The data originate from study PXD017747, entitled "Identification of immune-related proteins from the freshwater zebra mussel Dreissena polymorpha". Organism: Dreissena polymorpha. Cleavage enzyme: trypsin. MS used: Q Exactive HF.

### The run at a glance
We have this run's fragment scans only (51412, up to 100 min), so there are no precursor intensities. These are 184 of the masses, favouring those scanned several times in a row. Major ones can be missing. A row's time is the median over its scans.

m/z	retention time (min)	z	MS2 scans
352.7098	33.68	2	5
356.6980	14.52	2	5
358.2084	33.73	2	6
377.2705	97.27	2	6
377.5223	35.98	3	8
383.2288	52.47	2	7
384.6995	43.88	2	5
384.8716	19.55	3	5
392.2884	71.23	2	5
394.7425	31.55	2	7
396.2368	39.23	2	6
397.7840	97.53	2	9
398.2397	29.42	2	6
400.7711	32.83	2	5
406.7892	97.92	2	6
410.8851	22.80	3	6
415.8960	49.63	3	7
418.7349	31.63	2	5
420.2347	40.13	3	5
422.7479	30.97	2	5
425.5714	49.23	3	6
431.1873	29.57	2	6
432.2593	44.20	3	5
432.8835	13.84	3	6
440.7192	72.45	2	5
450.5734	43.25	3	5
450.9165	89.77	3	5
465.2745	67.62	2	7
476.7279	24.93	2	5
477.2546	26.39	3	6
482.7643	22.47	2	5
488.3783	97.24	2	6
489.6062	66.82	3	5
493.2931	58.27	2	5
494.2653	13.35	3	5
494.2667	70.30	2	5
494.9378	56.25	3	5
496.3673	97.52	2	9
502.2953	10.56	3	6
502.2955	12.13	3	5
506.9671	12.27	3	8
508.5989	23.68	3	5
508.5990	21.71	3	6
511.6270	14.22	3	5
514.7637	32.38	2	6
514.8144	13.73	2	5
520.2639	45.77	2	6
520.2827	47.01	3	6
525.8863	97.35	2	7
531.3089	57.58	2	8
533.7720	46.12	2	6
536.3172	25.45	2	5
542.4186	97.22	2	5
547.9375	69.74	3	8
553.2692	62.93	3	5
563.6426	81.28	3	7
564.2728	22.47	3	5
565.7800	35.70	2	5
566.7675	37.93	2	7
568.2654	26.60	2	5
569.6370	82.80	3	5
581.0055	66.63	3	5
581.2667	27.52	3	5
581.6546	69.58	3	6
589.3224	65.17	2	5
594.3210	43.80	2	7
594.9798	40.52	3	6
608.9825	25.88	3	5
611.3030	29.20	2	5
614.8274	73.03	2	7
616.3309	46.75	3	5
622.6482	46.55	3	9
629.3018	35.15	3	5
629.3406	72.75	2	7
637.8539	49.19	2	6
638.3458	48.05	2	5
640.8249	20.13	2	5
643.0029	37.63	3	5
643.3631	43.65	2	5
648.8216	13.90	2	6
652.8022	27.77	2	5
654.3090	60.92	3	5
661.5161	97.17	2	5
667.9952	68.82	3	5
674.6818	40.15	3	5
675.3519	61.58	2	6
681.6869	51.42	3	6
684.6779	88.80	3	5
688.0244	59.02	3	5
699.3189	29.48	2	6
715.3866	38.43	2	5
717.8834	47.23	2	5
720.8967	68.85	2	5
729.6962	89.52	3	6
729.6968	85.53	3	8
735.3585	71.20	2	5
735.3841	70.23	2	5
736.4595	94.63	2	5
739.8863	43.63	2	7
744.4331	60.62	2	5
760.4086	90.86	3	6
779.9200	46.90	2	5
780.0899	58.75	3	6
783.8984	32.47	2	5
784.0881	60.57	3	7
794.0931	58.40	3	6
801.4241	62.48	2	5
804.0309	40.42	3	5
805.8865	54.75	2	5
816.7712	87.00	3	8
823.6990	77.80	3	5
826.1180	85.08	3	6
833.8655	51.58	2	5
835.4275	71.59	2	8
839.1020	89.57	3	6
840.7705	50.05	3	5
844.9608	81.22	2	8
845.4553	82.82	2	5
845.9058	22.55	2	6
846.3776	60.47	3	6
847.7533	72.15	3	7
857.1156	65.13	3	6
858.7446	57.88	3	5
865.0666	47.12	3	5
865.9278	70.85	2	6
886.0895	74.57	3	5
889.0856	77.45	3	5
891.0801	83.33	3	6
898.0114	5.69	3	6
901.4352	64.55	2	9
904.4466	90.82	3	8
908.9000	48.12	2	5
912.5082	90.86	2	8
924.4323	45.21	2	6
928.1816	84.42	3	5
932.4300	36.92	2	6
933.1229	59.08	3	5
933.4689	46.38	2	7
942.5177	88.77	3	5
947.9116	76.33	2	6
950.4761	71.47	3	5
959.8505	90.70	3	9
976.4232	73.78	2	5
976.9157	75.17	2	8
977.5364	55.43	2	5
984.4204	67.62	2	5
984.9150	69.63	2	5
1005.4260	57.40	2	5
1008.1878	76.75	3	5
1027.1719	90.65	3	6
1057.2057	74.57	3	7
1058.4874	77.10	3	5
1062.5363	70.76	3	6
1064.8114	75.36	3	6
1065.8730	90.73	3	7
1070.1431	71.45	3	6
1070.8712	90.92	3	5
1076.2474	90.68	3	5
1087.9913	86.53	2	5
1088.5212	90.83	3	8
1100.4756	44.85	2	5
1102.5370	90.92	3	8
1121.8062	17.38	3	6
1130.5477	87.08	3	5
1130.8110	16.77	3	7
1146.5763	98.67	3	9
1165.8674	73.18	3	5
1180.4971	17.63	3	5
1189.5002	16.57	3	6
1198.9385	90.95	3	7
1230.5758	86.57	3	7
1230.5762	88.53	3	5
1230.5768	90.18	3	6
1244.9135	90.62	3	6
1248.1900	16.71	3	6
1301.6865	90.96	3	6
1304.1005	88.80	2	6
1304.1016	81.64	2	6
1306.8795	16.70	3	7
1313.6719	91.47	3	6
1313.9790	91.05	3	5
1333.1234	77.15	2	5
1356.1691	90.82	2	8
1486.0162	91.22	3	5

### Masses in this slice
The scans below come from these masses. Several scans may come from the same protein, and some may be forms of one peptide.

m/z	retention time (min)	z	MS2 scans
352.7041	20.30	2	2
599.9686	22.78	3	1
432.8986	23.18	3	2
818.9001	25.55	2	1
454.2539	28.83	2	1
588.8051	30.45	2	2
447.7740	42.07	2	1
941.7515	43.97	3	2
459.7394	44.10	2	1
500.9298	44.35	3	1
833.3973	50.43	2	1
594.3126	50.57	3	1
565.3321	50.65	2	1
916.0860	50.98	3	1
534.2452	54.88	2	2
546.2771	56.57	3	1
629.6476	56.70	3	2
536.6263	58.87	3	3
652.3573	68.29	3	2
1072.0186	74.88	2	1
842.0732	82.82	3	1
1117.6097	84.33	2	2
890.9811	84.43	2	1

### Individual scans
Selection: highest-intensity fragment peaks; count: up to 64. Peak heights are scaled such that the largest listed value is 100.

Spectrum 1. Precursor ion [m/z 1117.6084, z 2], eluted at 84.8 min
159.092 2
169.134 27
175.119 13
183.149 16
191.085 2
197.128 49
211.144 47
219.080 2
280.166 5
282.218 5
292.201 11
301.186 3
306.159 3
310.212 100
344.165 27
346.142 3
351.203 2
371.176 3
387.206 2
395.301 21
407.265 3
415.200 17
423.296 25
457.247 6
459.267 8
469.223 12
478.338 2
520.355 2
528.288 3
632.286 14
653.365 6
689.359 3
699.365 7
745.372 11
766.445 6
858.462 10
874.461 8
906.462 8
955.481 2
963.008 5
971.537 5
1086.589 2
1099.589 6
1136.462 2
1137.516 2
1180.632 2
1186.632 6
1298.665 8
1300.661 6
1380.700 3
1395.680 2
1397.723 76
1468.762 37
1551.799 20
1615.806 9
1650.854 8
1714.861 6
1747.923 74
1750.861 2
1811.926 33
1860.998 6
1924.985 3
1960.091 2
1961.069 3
Match: IPVLPVM(+15.99)APNSQLLLYYMR
Est. probability: 0.99
Protein: Alpha-2-macroglobulin (DPMN_107739, A0A9D4K7I7)
Labelled peaks:
mz,ion
169.134,PV-CO internal
175.119,y1
183.149,a2
191.085,M(+15.99)A-CO internal
197.128,PV internal
211.144,b2
219.080,M(+15.99)A internal
282.218,a3
292.201,b3-H2O
306.159,y2
310.212,b3
344.165,PVM(+15.99) internal
395.301,a4
407.265,PVLP internal
415.200,PVM(+15.99)A internal
423.296,b4
457.247,LPVM(+15.99) internal
469.223,y3
520.355,b5
632.286,y4
653.365,PVLPVM(+15.99) internal
699.365,y11^2+
745.372,y5
766.445,b7
858.462,y6
874.461,y15-CH4SO^2+
906.462,y15^2+
963.008,y16^2+
971.537,y7
1099.589,y8
1186.632,y9
1300.661,y10
1380.700,y11-NH3
1397.723,y11
1468.762,y12
1551.799,y13-CH4SO
1615.806,y13
1714.861,y14
1747.923,y15-CH4SO
1811.926,y15
1860.998,y16-CH4SO
1924.985,y16

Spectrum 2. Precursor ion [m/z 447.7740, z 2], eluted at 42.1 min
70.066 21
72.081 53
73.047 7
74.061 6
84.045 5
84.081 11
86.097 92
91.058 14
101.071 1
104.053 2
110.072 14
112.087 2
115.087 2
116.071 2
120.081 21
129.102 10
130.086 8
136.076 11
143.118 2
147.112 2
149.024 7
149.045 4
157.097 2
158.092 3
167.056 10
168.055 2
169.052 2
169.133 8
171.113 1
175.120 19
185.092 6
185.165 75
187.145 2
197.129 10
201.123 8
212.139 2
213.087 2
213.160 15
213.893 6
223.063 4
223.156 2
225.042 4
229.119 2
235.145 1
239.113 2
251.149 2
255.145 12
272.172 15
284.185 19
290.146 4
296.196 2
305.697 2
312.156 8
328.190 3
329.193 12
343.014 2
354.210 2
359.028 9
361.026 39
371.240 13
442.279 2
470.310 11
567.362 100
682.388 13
Match: VIDPVVPR
Est. probability: 0.99
Protein: glutamate--tRNA ligase (DPMN_099583, A0A9D4LF73)
Labelled peaks:
mz,ion
70.066,Imm-P
72.081,Imm-V
86.097,Imm-L/I
112.087,Imm-R-NH3
158.092,y1-NH3
169.133,PV-CO internal
175.120,y1
185.092,DP-CO internal
185.165,a2
197.129,PV internal
201.123,ID-CO internal
213.087,DP internal
213.160,b2
229.119,ID internal
255.145,y2-NH3
272.172,y2
284.185,y5^2+
296.196,PVV internal
312.156,DPV internal
328.190,b3
354.210,y3-NH3
371.240,y3
470.310,y4
567.362,y5
682.388,y6

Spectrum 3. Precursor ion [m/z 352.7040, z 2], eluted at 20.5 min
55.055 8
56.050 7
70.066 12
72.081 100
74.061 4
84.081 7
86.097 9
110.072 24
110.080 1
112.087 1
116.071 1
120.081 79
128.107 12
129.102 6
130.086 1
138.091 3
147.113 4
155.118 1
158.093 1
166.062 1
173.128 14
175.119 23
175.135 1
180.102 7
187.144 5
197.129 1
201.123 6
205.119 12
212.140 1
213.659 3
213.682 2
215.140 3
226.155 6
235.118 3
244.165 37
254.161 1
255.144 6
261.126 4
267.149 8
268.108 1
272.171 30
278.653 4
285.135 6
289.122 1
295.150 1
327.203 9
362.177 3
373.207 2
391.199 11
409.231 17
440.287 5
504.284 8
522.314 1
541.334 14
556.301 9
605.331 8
Match: unidentified

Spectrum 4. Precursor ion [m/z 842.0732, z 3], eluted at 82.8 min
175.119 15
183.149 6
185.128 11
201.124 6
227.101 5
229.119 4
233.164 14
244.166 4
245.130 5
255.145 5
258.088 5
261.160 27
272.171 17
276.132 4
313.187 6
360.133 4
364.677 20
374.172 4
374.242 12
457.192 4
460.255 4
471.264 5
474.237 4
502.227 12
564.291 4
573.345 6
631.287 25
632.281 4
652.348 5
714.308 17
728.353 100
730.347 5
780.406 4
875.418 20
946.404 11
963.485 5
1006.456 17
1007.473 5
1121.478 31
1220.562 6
Match: FLLAQPEFQETVDMFPC(+57.02)AQPR
Est. probability: 0.99
Protein: glutamate--tRNA ligase (DPMN_099583, A0A9D4LF73)
Labelled peaks:
mz,ion
175.119,y1
185.128,LA internal
201.124,TV internal
227.101,PE internal
233.164,a2
245.130,FP internal
255.145,y2-NH3
258.088,PC(+57.02) internal
261.160,b2
272.171,y2
276.132,FQ internal
313.187,LAQ internal
360.133,C(+57.02)AQ internal
364.677,y6^2+
374.172,PEF internal
374.242,b3
471.264,y4
502.227,QPEF internal
573.345,b5
631.287,y5
728.353,y6
875.418,y7
1006.456,y8
1121.478,y9
1220.562,y10

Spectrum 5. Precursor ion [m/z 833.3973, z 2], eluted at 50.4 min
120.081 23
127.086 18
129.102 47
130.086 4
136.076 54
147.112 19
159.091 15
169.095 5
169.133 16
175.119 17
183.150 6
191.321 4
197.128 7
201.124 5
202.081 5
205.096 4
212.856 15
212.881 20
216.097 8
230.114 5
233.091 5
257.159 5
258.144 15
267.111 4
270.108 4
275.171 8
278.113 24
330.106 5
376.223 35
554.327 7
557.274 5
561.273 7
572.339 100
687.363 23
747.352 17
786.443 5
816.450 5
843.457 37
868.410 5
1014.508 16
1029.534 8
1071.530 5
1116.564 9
Match: YNTGNSWGVDPVTQK
Est. probability: 0.99
Protein: Chitin-binding type-4 domain-containing protein (DPMN_153369, A0A9D4FNR9)
Labelled peaks:
mz,ion
129.102,y1-H2O
130.086,y1-NH3
136.076,Imm-Y
147.112,y1
159.091,Imm-W
169.133,PV-CO internal
197.128,PV internal
201.124,VT internal
202.081,NS internal
216.097,NT internal
230.114,TQ internal
257.159,y2-H2O
258.144,y2-NH3
275.171,y2
278.113,b2
554.327,y5-H2O
572.339,y5
687.363,y6
843.457,y8
1029.534,y9
1116.564,y10

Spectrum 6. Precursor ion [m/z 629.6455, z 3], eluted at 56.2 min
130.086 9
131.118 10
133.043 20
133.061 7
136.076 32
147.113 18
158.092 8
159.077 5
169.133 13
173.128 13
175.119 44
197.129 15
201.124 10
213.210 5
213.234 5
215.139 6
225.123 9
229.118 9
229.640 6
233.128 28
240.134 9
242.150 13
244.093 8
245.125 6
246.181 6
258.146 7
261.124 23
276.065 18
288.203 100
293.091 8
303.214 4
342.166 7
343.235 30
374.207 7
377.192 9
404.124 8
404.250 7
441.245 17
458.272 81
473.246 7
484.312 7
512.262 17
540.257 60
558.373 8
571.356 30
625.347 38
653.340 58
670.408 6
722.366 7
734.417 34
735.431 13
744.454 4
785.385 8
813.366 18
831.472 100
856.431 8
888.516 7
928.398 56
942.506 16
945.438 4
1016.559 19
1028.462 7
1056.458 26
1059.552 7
Match: RGYYIC(+57.02)DQPYLPVSR
Est. probability: 0.99
Protein: glutamate--tRNA ligase (DPMN_099583, A0A9D4LF73)
Labelled peaks:
mz,ion
133.043,Imm-C(cam)
136.076,Imm-Y
158.092,y1-NH3
169.133,PV-CO internal
175.119,y1
197.129,PV internal
229.640,y4^2+
233.128,PY-CO internal
244.093,DQ internal
245.125,y2-NH3
261.124,PY internal
276.065,C(+57.02)D internal
374.207,PYL internal
377.192,b3
404.124,C(+57.02)DQ internal
441.245,y4-NH3
458.272,y4
512.262,a4
540.257,b4
571.356,y5
625.347,a5
653.340,b5
734.417,y6
813.366,b6
831.472,y7
928.398,b7
942.506,y8-NH3
1028.462,a8
1056.458,b8

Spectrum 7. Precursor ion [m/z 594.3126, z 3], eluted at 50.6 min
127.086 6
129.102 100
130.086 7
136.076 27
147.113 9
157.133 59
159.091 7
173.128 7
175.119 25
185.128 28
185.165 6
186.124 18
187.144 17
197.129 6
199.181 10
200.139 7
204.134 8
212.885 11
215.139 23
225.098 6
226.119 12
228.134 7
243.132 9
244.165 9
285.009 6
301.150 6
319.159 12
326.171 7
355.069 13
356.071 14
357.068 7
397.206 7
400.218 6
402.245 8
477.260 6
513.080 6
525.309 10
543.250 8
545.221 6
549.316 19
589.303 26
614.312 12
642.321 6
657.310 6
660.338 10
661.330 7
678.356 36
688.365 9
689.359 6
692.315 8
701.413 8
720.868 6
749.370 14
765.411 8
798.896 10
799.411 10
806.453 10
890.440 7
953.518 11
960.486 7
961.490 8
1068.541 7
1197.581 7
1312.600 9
Match: AIVGKDEDFKEFINR
Est. probability: 0.99
Protein: glutamate--tRNA ligase (DPMN_099583, A0A9D4LF73)
Labelled peaks:
mz,ion
157.133,a2
175.119,y1
185.128,b2
301.150,GKD internal
400.218,VGKD internal
402.245,y3
477.260,y7^2+
549.316,y4
660.338,y5-H2O
661.330,y5-NH3
678.356,y5
720.868,y11^2+
749.370,y12^2+
798.896,y13^2+
806.453,y6
953.518,y7
1068.541,y8
1197.581,y9
1312.600,y10

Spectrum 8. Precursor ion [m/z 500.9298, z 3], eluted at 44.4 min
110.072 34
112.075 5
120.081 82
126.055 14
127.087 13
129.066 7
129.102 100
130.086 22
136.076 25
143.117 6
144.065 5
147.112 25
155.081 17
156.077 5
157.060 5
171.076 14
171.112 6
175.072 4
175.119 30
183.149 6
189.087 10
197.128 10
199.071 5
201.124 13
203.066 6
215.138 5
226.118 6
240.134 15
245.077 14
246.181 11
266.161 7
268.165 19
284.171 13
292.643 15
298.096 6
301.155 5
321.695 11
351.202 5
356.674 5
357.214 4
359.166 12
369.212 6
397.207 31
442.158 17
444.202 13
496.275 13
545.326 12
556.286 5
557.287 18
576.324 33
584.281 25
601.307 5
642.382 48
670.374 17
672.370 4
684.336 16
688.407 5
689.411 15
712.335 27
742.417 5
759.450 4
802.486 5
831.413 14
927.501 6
Match: SDRPQQFPGLEVK
Est. probability: 0.95
Protein: Chitin-binding type-4 domain-containing protein (DPMN_153369, A0A9D4FNR9)
Labelled peaks:
mz,ion
120.081,Imm-F
129.102,y1-H2O
130.086,y1-NH3
147.112,y1
175.072,a2
203.066,b2
246.181,y2
268.165,PGL internal
292.643,b5^2+
321.695,y6^2+
356.674,b6^2+
357.214,y3-H2O
359.166,b3
397.207,PGLE internal
496.275,PGLEV internal
545.326,y5
556.286,a5
584.281,b5
642.382,y6
712.335,b6

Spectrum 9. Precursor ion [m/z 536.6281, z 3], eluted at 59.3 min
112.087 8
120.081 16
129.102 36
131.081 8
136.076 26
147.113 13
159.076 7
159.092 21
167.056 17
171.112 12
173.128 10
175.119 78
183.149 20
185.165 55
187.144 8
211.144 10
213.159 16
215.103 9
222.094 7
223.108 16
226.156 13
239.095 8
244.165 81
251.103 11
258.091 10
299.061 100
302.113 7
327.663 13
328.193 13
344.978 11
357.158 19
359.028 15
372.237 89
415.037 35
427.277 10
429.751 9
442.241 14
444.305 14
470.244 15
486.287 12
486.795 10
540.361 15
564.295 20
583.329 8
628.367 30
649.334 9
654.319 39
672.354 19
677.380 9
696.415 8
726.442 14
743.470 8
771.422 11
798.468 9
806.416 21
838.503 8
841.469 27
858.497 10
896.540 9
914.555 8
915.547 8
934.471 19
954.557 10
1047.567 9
Match: ASPC(+57.02)VLILVPDGHTK selected as M+1
Est. probability: 0.60
Protein: glutamate--tRNA ligase (DPMN_099583, A0A9D4LF73), if the peptide is right
Labelled peaks:
mz,ion
129.102,y1-H2O
131.081,a2
147.113,y1
159.076,b2
327.663,y6^2+
442.241,y4
654.319,y6

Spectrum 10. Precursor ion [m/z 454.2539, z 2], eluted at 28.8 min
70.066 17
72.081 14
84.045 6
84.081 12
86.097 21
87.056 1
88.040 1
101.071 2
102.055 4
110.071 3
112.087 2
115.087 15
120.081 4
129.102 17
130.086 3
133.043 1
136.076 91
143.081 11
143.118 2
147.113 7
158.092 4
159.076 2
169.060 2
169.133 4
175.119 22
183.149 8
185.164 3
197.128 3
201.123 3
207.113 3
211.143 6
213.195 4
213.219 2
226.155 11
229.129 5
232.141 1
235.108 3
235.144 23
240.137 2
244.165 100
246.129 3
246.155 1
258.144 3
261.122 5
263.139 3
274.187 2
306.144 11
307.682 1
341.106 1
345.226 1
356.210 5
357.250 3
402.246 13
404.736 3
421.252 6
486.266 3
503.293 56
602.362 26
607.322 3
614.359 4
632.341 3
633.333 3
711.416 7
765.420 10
Match: AAYVTGVAR
Est. probability: 0.99
Protein: CYRIA/CYRIB Rac1 binding domain-containing protein (DPMN_115329, A0A9D4KLQ9)
Labelled peaks:
mz,ion
72.081,Imm-V
112.087,Imm-R-NH3
115.087,a2
136.076,Imm-Y
143.081,b2
158.092,y1-NH3
159.076,TG internal
175.119,y1
201.123,VT internal
207.113,AY-CO internal
229.129,y2-NH3
235.108,AY internal
235.144,YV-CO internal
246.155,y2
258.144,VTG internal
263.139,YV internal
306.144,b3
345.226,y3
402.246,y4
486.266,y5-NH3
503.293,y5
602.362,y6
765.420,y7

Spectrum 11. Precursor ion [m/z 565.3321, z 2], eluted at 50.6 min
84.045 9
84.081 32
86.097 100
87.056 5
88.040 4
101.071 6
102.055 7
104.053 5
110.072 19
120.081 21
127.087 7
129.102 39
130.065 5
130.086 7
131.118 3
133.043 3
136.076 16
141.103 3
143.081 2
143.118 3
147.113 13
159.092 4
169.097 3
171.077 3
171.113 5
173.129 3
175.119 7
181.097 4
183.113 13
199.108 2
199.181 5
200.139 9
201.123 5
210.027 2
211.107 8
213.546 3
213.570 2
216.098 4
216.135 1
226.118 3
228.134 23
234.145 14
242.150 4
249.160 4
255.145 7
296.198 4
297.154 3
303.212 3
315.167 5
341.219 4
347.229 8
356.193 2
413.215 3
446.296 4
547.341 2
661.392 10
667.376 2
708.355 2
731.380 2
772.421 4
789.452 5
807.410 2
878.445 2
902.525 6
Match: LNLQNTVLSK
Est. probability: 0.99
Protein: glutamate--tRNA ligase (DPMN_099583, A0A9D4LF73)
Labelled peaks:
mz,ion
84.045,Imm-Q-NH3
84.081,Imm-K-NH3
86.097,Imm-L/I
87.056,Imm-N
101.071,Imm-Q
129.102,y1-H2O
130.086,y1-NH3
147.113,y1
173.129,TV-CO internal
183.113,TV-H2O internal
200.139,a2
201.123,TV internal
211.107,b2-NH3
216.098,NT internal
216.135,y2-H2O
228.134,b2
234.145,y2
242.150,LQ internal
297.154,NTV-H2O internal
315.167,NTV internal
341.219,b3
347.229,y3
356.193,NLQ internal
446.296,y4
547.341,y5
661.392,y6
772.421,y7-NH3
789.452,y7
902.525,y8

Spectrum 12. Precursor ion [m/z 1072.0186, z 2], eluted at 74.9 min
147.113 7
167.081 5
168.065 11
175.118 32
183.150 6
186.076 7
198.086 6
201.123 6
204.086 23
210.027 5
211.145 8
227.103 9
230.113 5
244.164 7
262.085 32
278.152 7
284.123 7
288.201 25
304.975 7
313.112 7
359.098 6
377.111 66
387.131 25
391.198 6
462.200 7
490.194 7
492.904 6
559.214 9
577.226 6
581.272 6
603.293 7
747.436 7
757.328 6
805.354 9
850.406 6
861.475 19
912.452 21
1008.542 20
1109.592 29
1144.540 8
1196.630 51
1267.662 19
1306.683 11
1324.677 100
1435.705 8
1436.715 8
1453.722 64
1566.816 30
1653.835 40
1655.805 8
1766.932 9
Match: M(+15.99)NDLSLEGASTFNSTASILR
Est. probability: 0.99
Protein: glutamate--tRNA ligase (DPMN_099583, A0A9D4LF73)
Labelled peaks:
mz,ion
175.118,y1
198.086,b2-CH4SO
201.123,LS internal
262.085,b2
288.201,y2
313.112,b3-CH4SO
359.098,b3-H2O
377.111,b3
462.200,a4
490.194,b4
559.214,b5-H2O
577.226,b5
747.436,y7
861.475,y8
1008.542,y9
1109.592,y10
1196.630,y11
1267.662,y12
1306.683,y13-H2O
1324.677,y13
1435.705,y14-H2O
1436.715,y14-H2O 13C
1453.722,y14
1566.816,y15
1653.835,y16
1766.932,y17

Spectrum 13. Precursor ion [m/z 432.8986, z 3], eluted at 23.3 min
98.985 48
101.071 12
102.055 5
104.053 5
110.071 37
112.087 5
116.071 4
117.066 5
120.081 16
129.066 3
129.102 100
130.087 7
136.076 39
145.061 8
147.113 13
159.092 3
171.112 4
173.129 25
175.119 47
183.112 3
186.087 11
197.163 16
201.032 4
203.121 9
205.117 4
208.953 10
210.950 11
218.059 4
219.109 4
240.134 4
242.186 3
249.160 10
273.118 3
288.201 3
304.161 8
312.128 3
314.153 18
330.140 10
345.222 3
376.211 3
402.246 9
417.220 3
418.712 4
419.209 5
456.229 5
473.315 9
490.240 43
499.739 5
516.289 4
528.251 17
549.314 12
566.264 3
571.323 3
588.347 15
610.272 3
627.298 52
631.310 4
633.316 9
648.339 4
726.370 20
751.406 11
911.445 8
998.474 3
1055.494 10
Match: KIGSGQVHWER
Est. probability: 0.99
Protein: Alpha-2-macroglobulin (DPMN_107739, A0A9D4K7I7)
Labelled peaks:
mz,ion
101.071,Imm-Q
102.055,Imm-E
110.071,Imm-H
112.087,Imm-R-NH3
159.092,Imm-W
175.119,y1
242.186,b2
273.118,SGQ internal
304.161,y2
314.153,y4^2+
330.140,GSGQ internal
418.712,y6-H2O^2+
419.209,y6-NH3^2+
456.229,y7^2+
490.240,y3
499.739,y8^2+
528.251,y9^2+
571.323,b6
610.272,y4-NH3
627.298,y4
726.370,y5
911.445,y7
998.474,y8
1055.494,y9

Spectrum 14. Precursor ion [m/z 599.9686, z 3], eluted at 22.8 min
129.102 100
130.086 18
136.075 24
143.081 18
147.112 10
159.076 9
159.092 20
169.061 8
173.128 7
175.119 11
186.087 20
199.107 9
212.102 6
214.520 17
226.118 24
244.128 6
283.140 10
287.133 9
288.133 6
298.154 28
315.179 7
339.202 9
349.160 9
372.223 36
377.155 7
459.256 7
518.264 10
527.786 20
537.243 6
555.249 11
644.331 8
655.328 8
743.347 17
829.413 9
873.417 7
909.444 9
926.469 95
Match: AATGQEWKPGQGGASPQK
Est. probability: 0.99
Protein: glutamate--tRNA ligase (DPMN_099583, A0A9D4LF73)
Labelled peaks:
mz,ion
129.102,y1-H2O
130.086,y1-NH3
143.081,b2
147.112,y1
159.076,TG internal
159.092,Imm-W
186.087,GQ internal
226.118,b3-H2O
244.128,b3
283.140,b4-H2O
287.133,TGQ internal
315.179,WK internal
372.223,y3
459.256,y4
527.786,y11^2+
644.331,y7
829.413,y9
909.444,y10-NH3
926.469,y10

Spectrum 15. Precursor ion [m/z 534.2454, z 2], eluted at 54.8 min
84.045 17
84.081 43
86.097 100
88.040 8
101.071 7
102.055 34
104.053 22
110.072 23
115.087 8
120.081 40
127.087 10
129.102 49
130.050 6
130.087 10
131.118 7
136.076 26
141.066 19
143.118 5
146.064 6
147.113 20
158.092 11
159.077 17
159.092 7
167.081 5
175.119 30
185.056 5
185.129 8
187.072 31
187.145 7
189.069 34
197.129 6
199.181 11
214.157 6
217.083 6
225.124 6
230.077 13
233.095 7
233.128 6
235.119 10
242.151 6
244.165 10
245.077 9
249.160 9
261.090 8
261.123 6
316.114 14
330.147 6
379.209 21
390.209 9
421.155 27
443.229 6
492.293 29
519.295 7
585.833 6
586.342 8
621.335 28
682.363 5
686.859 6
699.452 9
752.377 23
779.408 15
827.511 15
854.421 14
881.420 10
Match: ADEMELGFR
Est. probability: 0.99
Protein: Alpha-2-macroglobulin (DPMN_107739, A0A9D4K7I7)
Labelled peaks:
mz,ion
84.045,Imm-E-H2O
86.097,Imm-L/I
88.040,Imm-D
102.055,Imm-E
104.053,Imm-M
120.081,Imm-F
158.092,y1-NH3
159.077,a2
175.119,y1
187.072,b2
316.114,b3
379.209,y3
492.293,y4
621.335,y5
752.377,y6
881.420,y7

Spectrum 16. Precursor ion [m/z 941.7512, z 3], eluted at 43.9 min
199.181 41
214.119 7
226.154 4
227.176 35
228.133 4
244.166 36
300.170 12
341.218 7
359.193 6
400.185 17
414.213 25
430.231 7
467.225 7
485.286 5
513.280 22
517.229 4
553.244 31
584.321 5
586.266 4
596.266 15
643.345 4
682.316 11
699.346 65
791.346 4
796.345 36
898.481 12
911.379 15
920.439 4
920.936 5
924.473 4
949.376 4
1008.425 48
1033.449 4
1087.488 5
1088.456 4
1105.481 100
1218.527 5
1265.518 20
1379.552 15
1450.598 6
Match: LLNPVDNHNNQNANC(+57.02)PPDAEEYER
Est. probability: 0.90
Protein: CYRIA/CYRIB Rac1 binding domain-containing protein (DPMN_115329, A0A9D4KLQ9)
Labelled peaks:
mz,ion
199.181,a2
227.176,b2
228.133,LN internal
341.218,b3
467.225,y3
553.244,y9^2+
596.266,y4
796.345,y6
911.379,y7
1008.425,y8
1088.456,y9-NH3
1105.481,y9
1265.518,y10
1379.552,y11
1450.598,y12

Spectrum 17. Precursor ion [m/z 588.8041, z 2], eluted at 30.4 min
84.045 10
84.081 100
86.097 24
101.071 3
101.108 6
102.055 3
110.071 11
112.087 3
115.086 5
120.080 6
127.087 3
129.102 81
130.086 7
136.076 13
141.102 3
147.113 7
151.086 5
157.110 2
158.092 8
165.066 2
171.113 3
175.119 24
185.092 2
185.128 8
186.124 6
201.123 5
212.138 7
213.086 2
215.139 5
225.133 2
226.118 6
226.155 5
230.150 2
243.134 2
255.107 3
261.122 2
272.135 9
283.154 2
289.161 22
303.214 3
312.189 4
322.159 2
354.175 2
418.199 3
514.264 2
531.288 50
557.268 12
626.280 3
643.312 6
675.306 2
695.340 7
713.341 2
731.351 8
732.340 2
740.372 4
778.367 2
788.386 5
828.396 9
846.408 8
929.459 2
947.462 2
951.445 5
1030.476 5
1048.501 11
Match: KPYIYSYSR
Est. probability: 0.99
Protein: glutamate--tRNA ligase (DPMN_099583, A0A9D4LF73)
Labelled peaks:
mz,ion
84.081,Imm-K-NH3
86.097,Imm-L/I
101.108,a1
112.087,Imm-R-NH3
136.076,Imm-Y
158.092,y1-NH3
175.119,y1
226.155,b2
675.306,y5
788.386,y6
951.445,y7
1030.476,y8-H2O
1048.501,y8

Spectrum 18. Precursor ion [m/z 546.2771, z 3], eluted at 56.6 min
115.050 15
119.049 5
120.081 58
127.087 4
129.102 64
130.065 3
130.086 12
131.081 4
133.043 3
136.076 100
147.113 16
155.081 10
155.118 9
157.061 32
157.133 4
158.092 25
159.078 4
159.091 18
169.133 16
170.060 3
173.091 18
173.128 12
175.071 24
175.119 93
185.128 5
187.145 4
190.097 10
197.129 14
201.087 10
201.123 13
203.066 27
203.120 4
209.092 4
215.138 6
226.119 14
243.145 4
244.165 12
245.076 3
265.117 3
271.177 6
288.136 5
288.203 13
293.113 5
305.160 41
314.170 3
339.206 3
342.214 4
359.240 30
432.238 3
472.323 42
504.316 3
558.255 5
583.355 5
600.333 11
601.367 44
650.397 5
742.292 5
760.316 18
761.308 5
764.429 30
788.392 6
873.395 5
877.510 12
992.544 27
Match: SDAENKDLYELALR
Est. probability: 0.99
Protein: CYRIA/CYRIB Rac1 binding domain-containing protein (DPMN_115329, A0A9D4KLQ9)
Labelled peaks:
mz,ion
136.076,Imm-Y
157.133,LA-CO internal
158.092,y1-NH3
173.091,AE-CO internal
175.071,a2
175.119,y1
185.128,LA internal
201.087,AE internal
203.066,b2
243.145,NK internal
265.117,YE-CO internal
271.177,y2-NH3
288.203,y2
293.113,YE internal
314.170,ELA internal
342.214,y3-NH3
359.240,y3
472.323,y4
583.355,y5-H2O
601.367,y5
742.292,b7-H2O
760.316,b7
764.429,y6
873.395,b8
877.510,y7
992.544,y8

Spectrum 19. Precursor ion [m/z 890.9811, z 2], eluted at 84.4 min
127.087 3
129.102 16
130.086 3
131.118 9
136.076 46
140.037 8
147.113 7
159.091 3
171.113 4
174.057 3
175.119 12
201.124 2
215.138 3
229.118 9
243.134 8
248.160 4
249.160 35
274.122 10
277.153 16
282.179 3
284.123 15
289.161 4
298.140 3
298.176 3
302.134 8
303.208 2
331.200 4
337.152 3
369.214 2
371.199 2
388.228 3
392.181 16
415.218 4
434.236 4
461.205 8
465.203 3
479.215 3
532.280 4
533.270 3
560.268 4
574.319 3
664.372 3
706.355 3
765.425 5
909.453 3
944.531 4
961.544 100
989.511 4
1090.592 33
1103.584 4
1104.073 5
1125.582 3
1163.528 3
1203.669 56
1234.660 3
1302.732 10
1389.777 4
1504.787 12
Match: YLDSVLEPVTYLVGGR
Est. probability: 0.99
Protein: glutamate--tRNA ligase (DPMN_099583, A0A9D4LF73)
Labelled peaks:
mz,ion
136.076,Imm-Y
175.119,y1
201.124,VT internal
215.138,LE-CO internal
229.118,LD internal
243.134,LE internal
249.160,a2
277.153,b2
284.123,DSV-H2O internal
289.161,y3
298.176,PVT internal
302.134,DSV internal
371.199,y4-NH3
388.228,y4
392.181,b3
415.218,LDSV internal
461.205,b4-H2O
479.215,b4
560.268,b5-H2O
574.319,PVTYL internal
664.372,y6
765.425,y7
944.531,y9-NH3
961.544,y9
1090.592,y10
1203.669,y11
1302.732,y12
1389.777,y13
1504.787,y14

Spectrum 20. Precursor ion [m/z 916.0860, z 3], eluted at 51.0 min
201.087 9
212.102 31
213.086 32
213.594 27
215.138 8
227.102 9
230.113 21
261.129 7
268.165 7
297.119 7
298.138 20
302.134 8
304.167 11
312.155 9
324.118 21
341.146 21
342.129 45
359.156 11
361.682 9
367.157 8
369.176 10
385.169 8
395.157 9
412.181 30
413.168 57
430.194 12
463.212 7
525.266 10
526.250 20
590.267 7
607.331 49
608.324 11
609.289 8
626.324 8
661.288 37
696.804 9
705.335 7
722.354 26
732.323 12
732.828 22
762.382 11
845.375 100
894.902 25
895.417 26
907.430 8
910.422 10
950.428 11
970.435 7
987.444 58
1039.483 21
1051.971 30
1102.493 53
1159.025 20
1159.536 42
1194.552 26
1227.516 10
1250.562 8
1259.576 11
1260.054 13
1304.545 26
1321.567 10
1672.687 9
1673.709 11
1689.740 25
Match: QTEALTEGQVPEAAPEEEDDFRER
Est. probability: 0.99
Protein: Transmembrane protein 143 (DPMN_176870, A0A9D4E9X7)
Labelled peaks:
mz,ion
201.087,EA internal
212.102,b2-H2O
213.086,b2-NH3
215.138,LT internal
227.102,PE internal
230.113,b2
298.138,PEA internal
302.134,TEA internal
341.146,b3-H2O
342.129,b3-NH3
359.156,b3
361.682,y5^2+
369.176,PEAA internal
412.181,b4-H2O
413.168,b4-NH3
430.194,b4
525.266,b5-H2O
526.250,b5-NH3
607.331,y4
661.288,y10^2+
696.804,y11^2+
705.335,y5-NH3
722.354,y5
732.323,y12^2+
845.375,y14^2+
894.902,y15^2+
910.422,prec-NH3^3+
950.428,y16-NH3^2+
987.444,y17^2+
1051.971,y18^2+
1102.493,y19^2+
1159.025,y20^2+
1159.536,y20^2+ 13C
1194.552,y21^2+
1250.562,y22-NH3^2+
1304.545,y10-NH3
1321.567,y10
1689.740,y14

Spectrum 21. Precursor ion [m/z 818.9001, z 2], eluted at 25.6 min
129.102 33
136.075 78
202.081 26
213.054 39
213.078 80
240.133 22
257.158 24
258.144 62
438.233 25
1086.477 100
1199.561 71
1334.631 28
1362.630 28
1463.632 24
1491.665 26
Match: SNEQENRVEIYQK
Est. probability: 0.90
Protein: CYRIA/CYRIB Rac1 binding domain-containing protein (DPMN_115329, A0A9D4KLQ9)
Labelled peaks:
mz,ion
129.102,y1-H2O
136.075,Imm-Y
202.081,b2
257.158,y2-H2O
258.144,y2-NH3
438.233,y3
1086.477,b9
1199.561,b10
1334.631,a11
1362.630,b11

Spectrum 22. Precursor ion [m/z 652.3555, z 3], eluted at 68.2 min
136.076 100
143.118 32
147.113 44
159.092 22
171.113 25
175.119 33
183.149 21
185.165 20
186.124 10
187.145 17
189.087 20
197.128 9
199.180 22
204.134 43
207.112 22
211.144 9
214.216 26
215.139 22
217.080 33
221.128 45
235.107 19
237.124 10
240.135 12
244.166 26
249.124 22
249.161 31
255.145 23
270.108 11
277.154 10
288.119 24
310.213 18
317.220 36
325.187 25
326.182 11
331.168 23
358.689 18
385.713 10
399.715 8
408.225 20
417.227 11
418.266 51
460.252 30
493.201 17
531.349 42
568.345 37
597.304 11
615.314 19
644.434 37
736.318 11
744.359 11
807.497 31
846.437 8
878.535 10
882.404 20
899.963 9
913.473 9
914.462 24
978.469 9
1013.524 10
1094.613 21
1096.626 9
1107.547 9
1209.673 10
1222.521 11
Match: EKKNDFVSEAYLLTLGK
Est. probability: 0.99
Protein: CYRIA/CYRIB Rac1 binding domain-containing protein (DPMN_115329, A0A9D4KLQ9)
Labelled peaks:
mz,ion
136.076,Imm-Y
147.113,y1
186.124,y2-H2O
204.134,y2
240.135,b2-H2O
270.108,SEA-H2O internal
288.119,SEA internal
317.220,y3
418.266,y4
531.349,y5
597.304,b5-H2O
615.314,b5
644.434,y6
807.497,y7
878.535,y8
1094.613,y10

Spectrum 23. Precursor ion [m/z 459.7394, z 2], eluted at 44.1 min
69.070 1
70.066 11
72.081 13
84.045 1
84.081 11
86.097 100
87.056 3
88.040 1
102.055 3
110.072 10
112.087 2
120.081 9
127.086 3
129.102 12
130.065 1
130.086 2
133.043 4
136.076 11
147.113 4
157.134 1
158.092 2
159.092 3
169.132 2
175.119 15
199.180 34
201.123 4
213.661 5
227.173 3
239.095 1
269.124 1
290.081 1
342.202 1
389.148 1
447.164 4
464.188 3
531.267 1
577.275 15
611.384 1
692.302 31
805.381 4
Match: LIDLC(+57.02)ER
Est. probability: 0.99
Protein: glutamate--tRNA ligase (DPMN_099583, A0A9D4LF73)
Labelled peaks:
mz,ion
84.045,Imm-E-H2O
86.097,Imm-L/I
88.040,Imm-D
102.055,Imm-E
112.087,Imm-R-NH3
133.043,Imm-C(cam)
158.092,y1-NH3
175.119,y1
199.180,a2
227.173,b2
290.081,C(+57.02)E internal
342.202,b3
389.148,DLC(+57.02) internal
447.164,y3-NH3
464.188,y3
577.275,y4
692.302,y5
805.381,y6

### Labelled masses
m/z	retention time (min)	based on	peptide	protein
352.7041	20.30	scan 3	unknown	-
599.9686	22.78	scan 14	AATGQEWKPGQGGASPQK	glutamate--tRNA ligase (A0A9D4LF73)
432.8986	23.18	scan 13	KIGSGQVHWER	Alpha-2-macroglobulin (A0A9D4K7I7)
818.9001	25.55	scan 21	SNEQENRVEIYQK	CYRIA/CYRIB Rac1 binding domain-containing protein (A0A9D4KLQ9)
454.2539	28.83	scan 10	AAYVTGVAR	CYRIA/CYRIB Rac1 binding domain-containing protein (A0A9D4KLQ9)
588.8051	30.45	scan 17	KPYIYSYSR	glutamate--tRNA ligase (A0A9D4LF73)
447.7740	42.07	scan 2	VIDPVVPR	glutamate--tRNA ligase (A0A9D4LF73)
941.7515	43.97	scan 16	LLNPVDNHNNQNANC(+57.02)PPDAEEYER	CYRIA/CYRIB Rac1 binding domain-containing protein (A0A9D4KLQ9)
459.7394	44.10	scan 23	LIDLC(+57.02)ER	glutamate--tRNA ligase (A0A9D4LF73)
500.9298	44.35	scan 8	SDRPQQFPGLEVK	Chitin-binding type-4 domain-containing protein (A0A9D4FNR9)
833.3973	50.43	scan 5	YNTGNSWGVDPVTQK	Chitin-binding type-4 domain-containing protein (A0A9D4FNR9)
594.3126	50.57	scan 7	AIVGKDEDFKEFINR	glutamate--tRNA ligase (A0A9D4LF73)
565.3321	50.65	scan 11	LNLQNTVLSK	glutamate--tRNA ligase (A0A9D4LF73)
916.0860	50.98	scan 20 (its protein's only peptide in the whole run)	QTEALTEGQVPEAAPEEEDDFRER	Transmembrane protein 143 (A0A9D4E9X7) (rests on one peptide)
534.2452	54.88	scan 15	ADEMELGFR	Alpha-2-macroglobulin (A0A9D4K7I7)
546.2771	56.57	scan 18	SDAENKDLYELALR	CYRIA/CYRIB Rac1 binding domain-containing protein (A0A9D4KLQ9)
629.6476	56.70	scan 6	RGYYIC(+57.02)DQPYLPVSR	glutamate--tRNA ligase (A0A9D4LF73)
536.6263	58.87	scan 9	ASPC(+57.02)VLILVPDGHTK selected as M+1 (uncertain)	glutamate--tRNA ligase (A0A9D4LF73), if the peptide is right
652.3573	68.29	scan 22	EKKNDFVSEAYLLTLGK	CYRIA/CYRIB Rac1 binding domain-containing protein (A0A9D4KLQ9)
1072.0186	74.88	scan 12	M(+15.99)NDLSLEGASTFNSTASILR	glutamate--tRNA ligase (A0A9D4LF73)
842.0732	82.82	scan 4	FLLAQPEFQETVDMFPC(+57.02)AQPR	glutamate--tRNA ligase (A0A9D4LF73)
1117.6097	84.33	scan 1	IPVLPVM(+15.99)APNSQLLLYYMR	Alpha-2-macroglobulin (A0A9D4K7I7)
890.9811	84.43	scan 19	YLDSVLEPVTYLVGGR	glutamate--tRNA ligase (A0A9D4LF73)

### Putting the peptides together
- Scans 1, 13 and 15: 3 peptides of Alpha-2-macroglobulin (DPMN_107739, A0A9D4K7I7). These scans cover residues 327-335, 662-680 and 1319-1329 of its 1786 residues.
- Scans 2, 4, 6, 7, 11, 12, 14, 17, 19 and 23: 10 peptides of glutamate--tRNA ligase (DPMN_099583, A0A9D4LF73). These scans cover residues 36-55, 100-115, 152-172, 280-286, 421-439, 503-510, 636-650, 678-692 and 965-982 of its 1199 residues. Scan 9 may belong here too.
- Scans 5 and 8: 2 peptides of Chitin-binding type-4 domain-containing protein (DPMN_153369, A0A9D4FNR9). These scans cover residues 36-48 and 260-274 of its 362 residues.
- Scans 10, 16, 18, 21 and 22: 5 peptides of CYRIA/CYRIB Rac1 binding domain-containing protein (DPMN_115329, A0A9D4KLQ9). These scans cover residues 310-318, 358-370, 407-423, 639-652 and 672-695 of its 920 residues.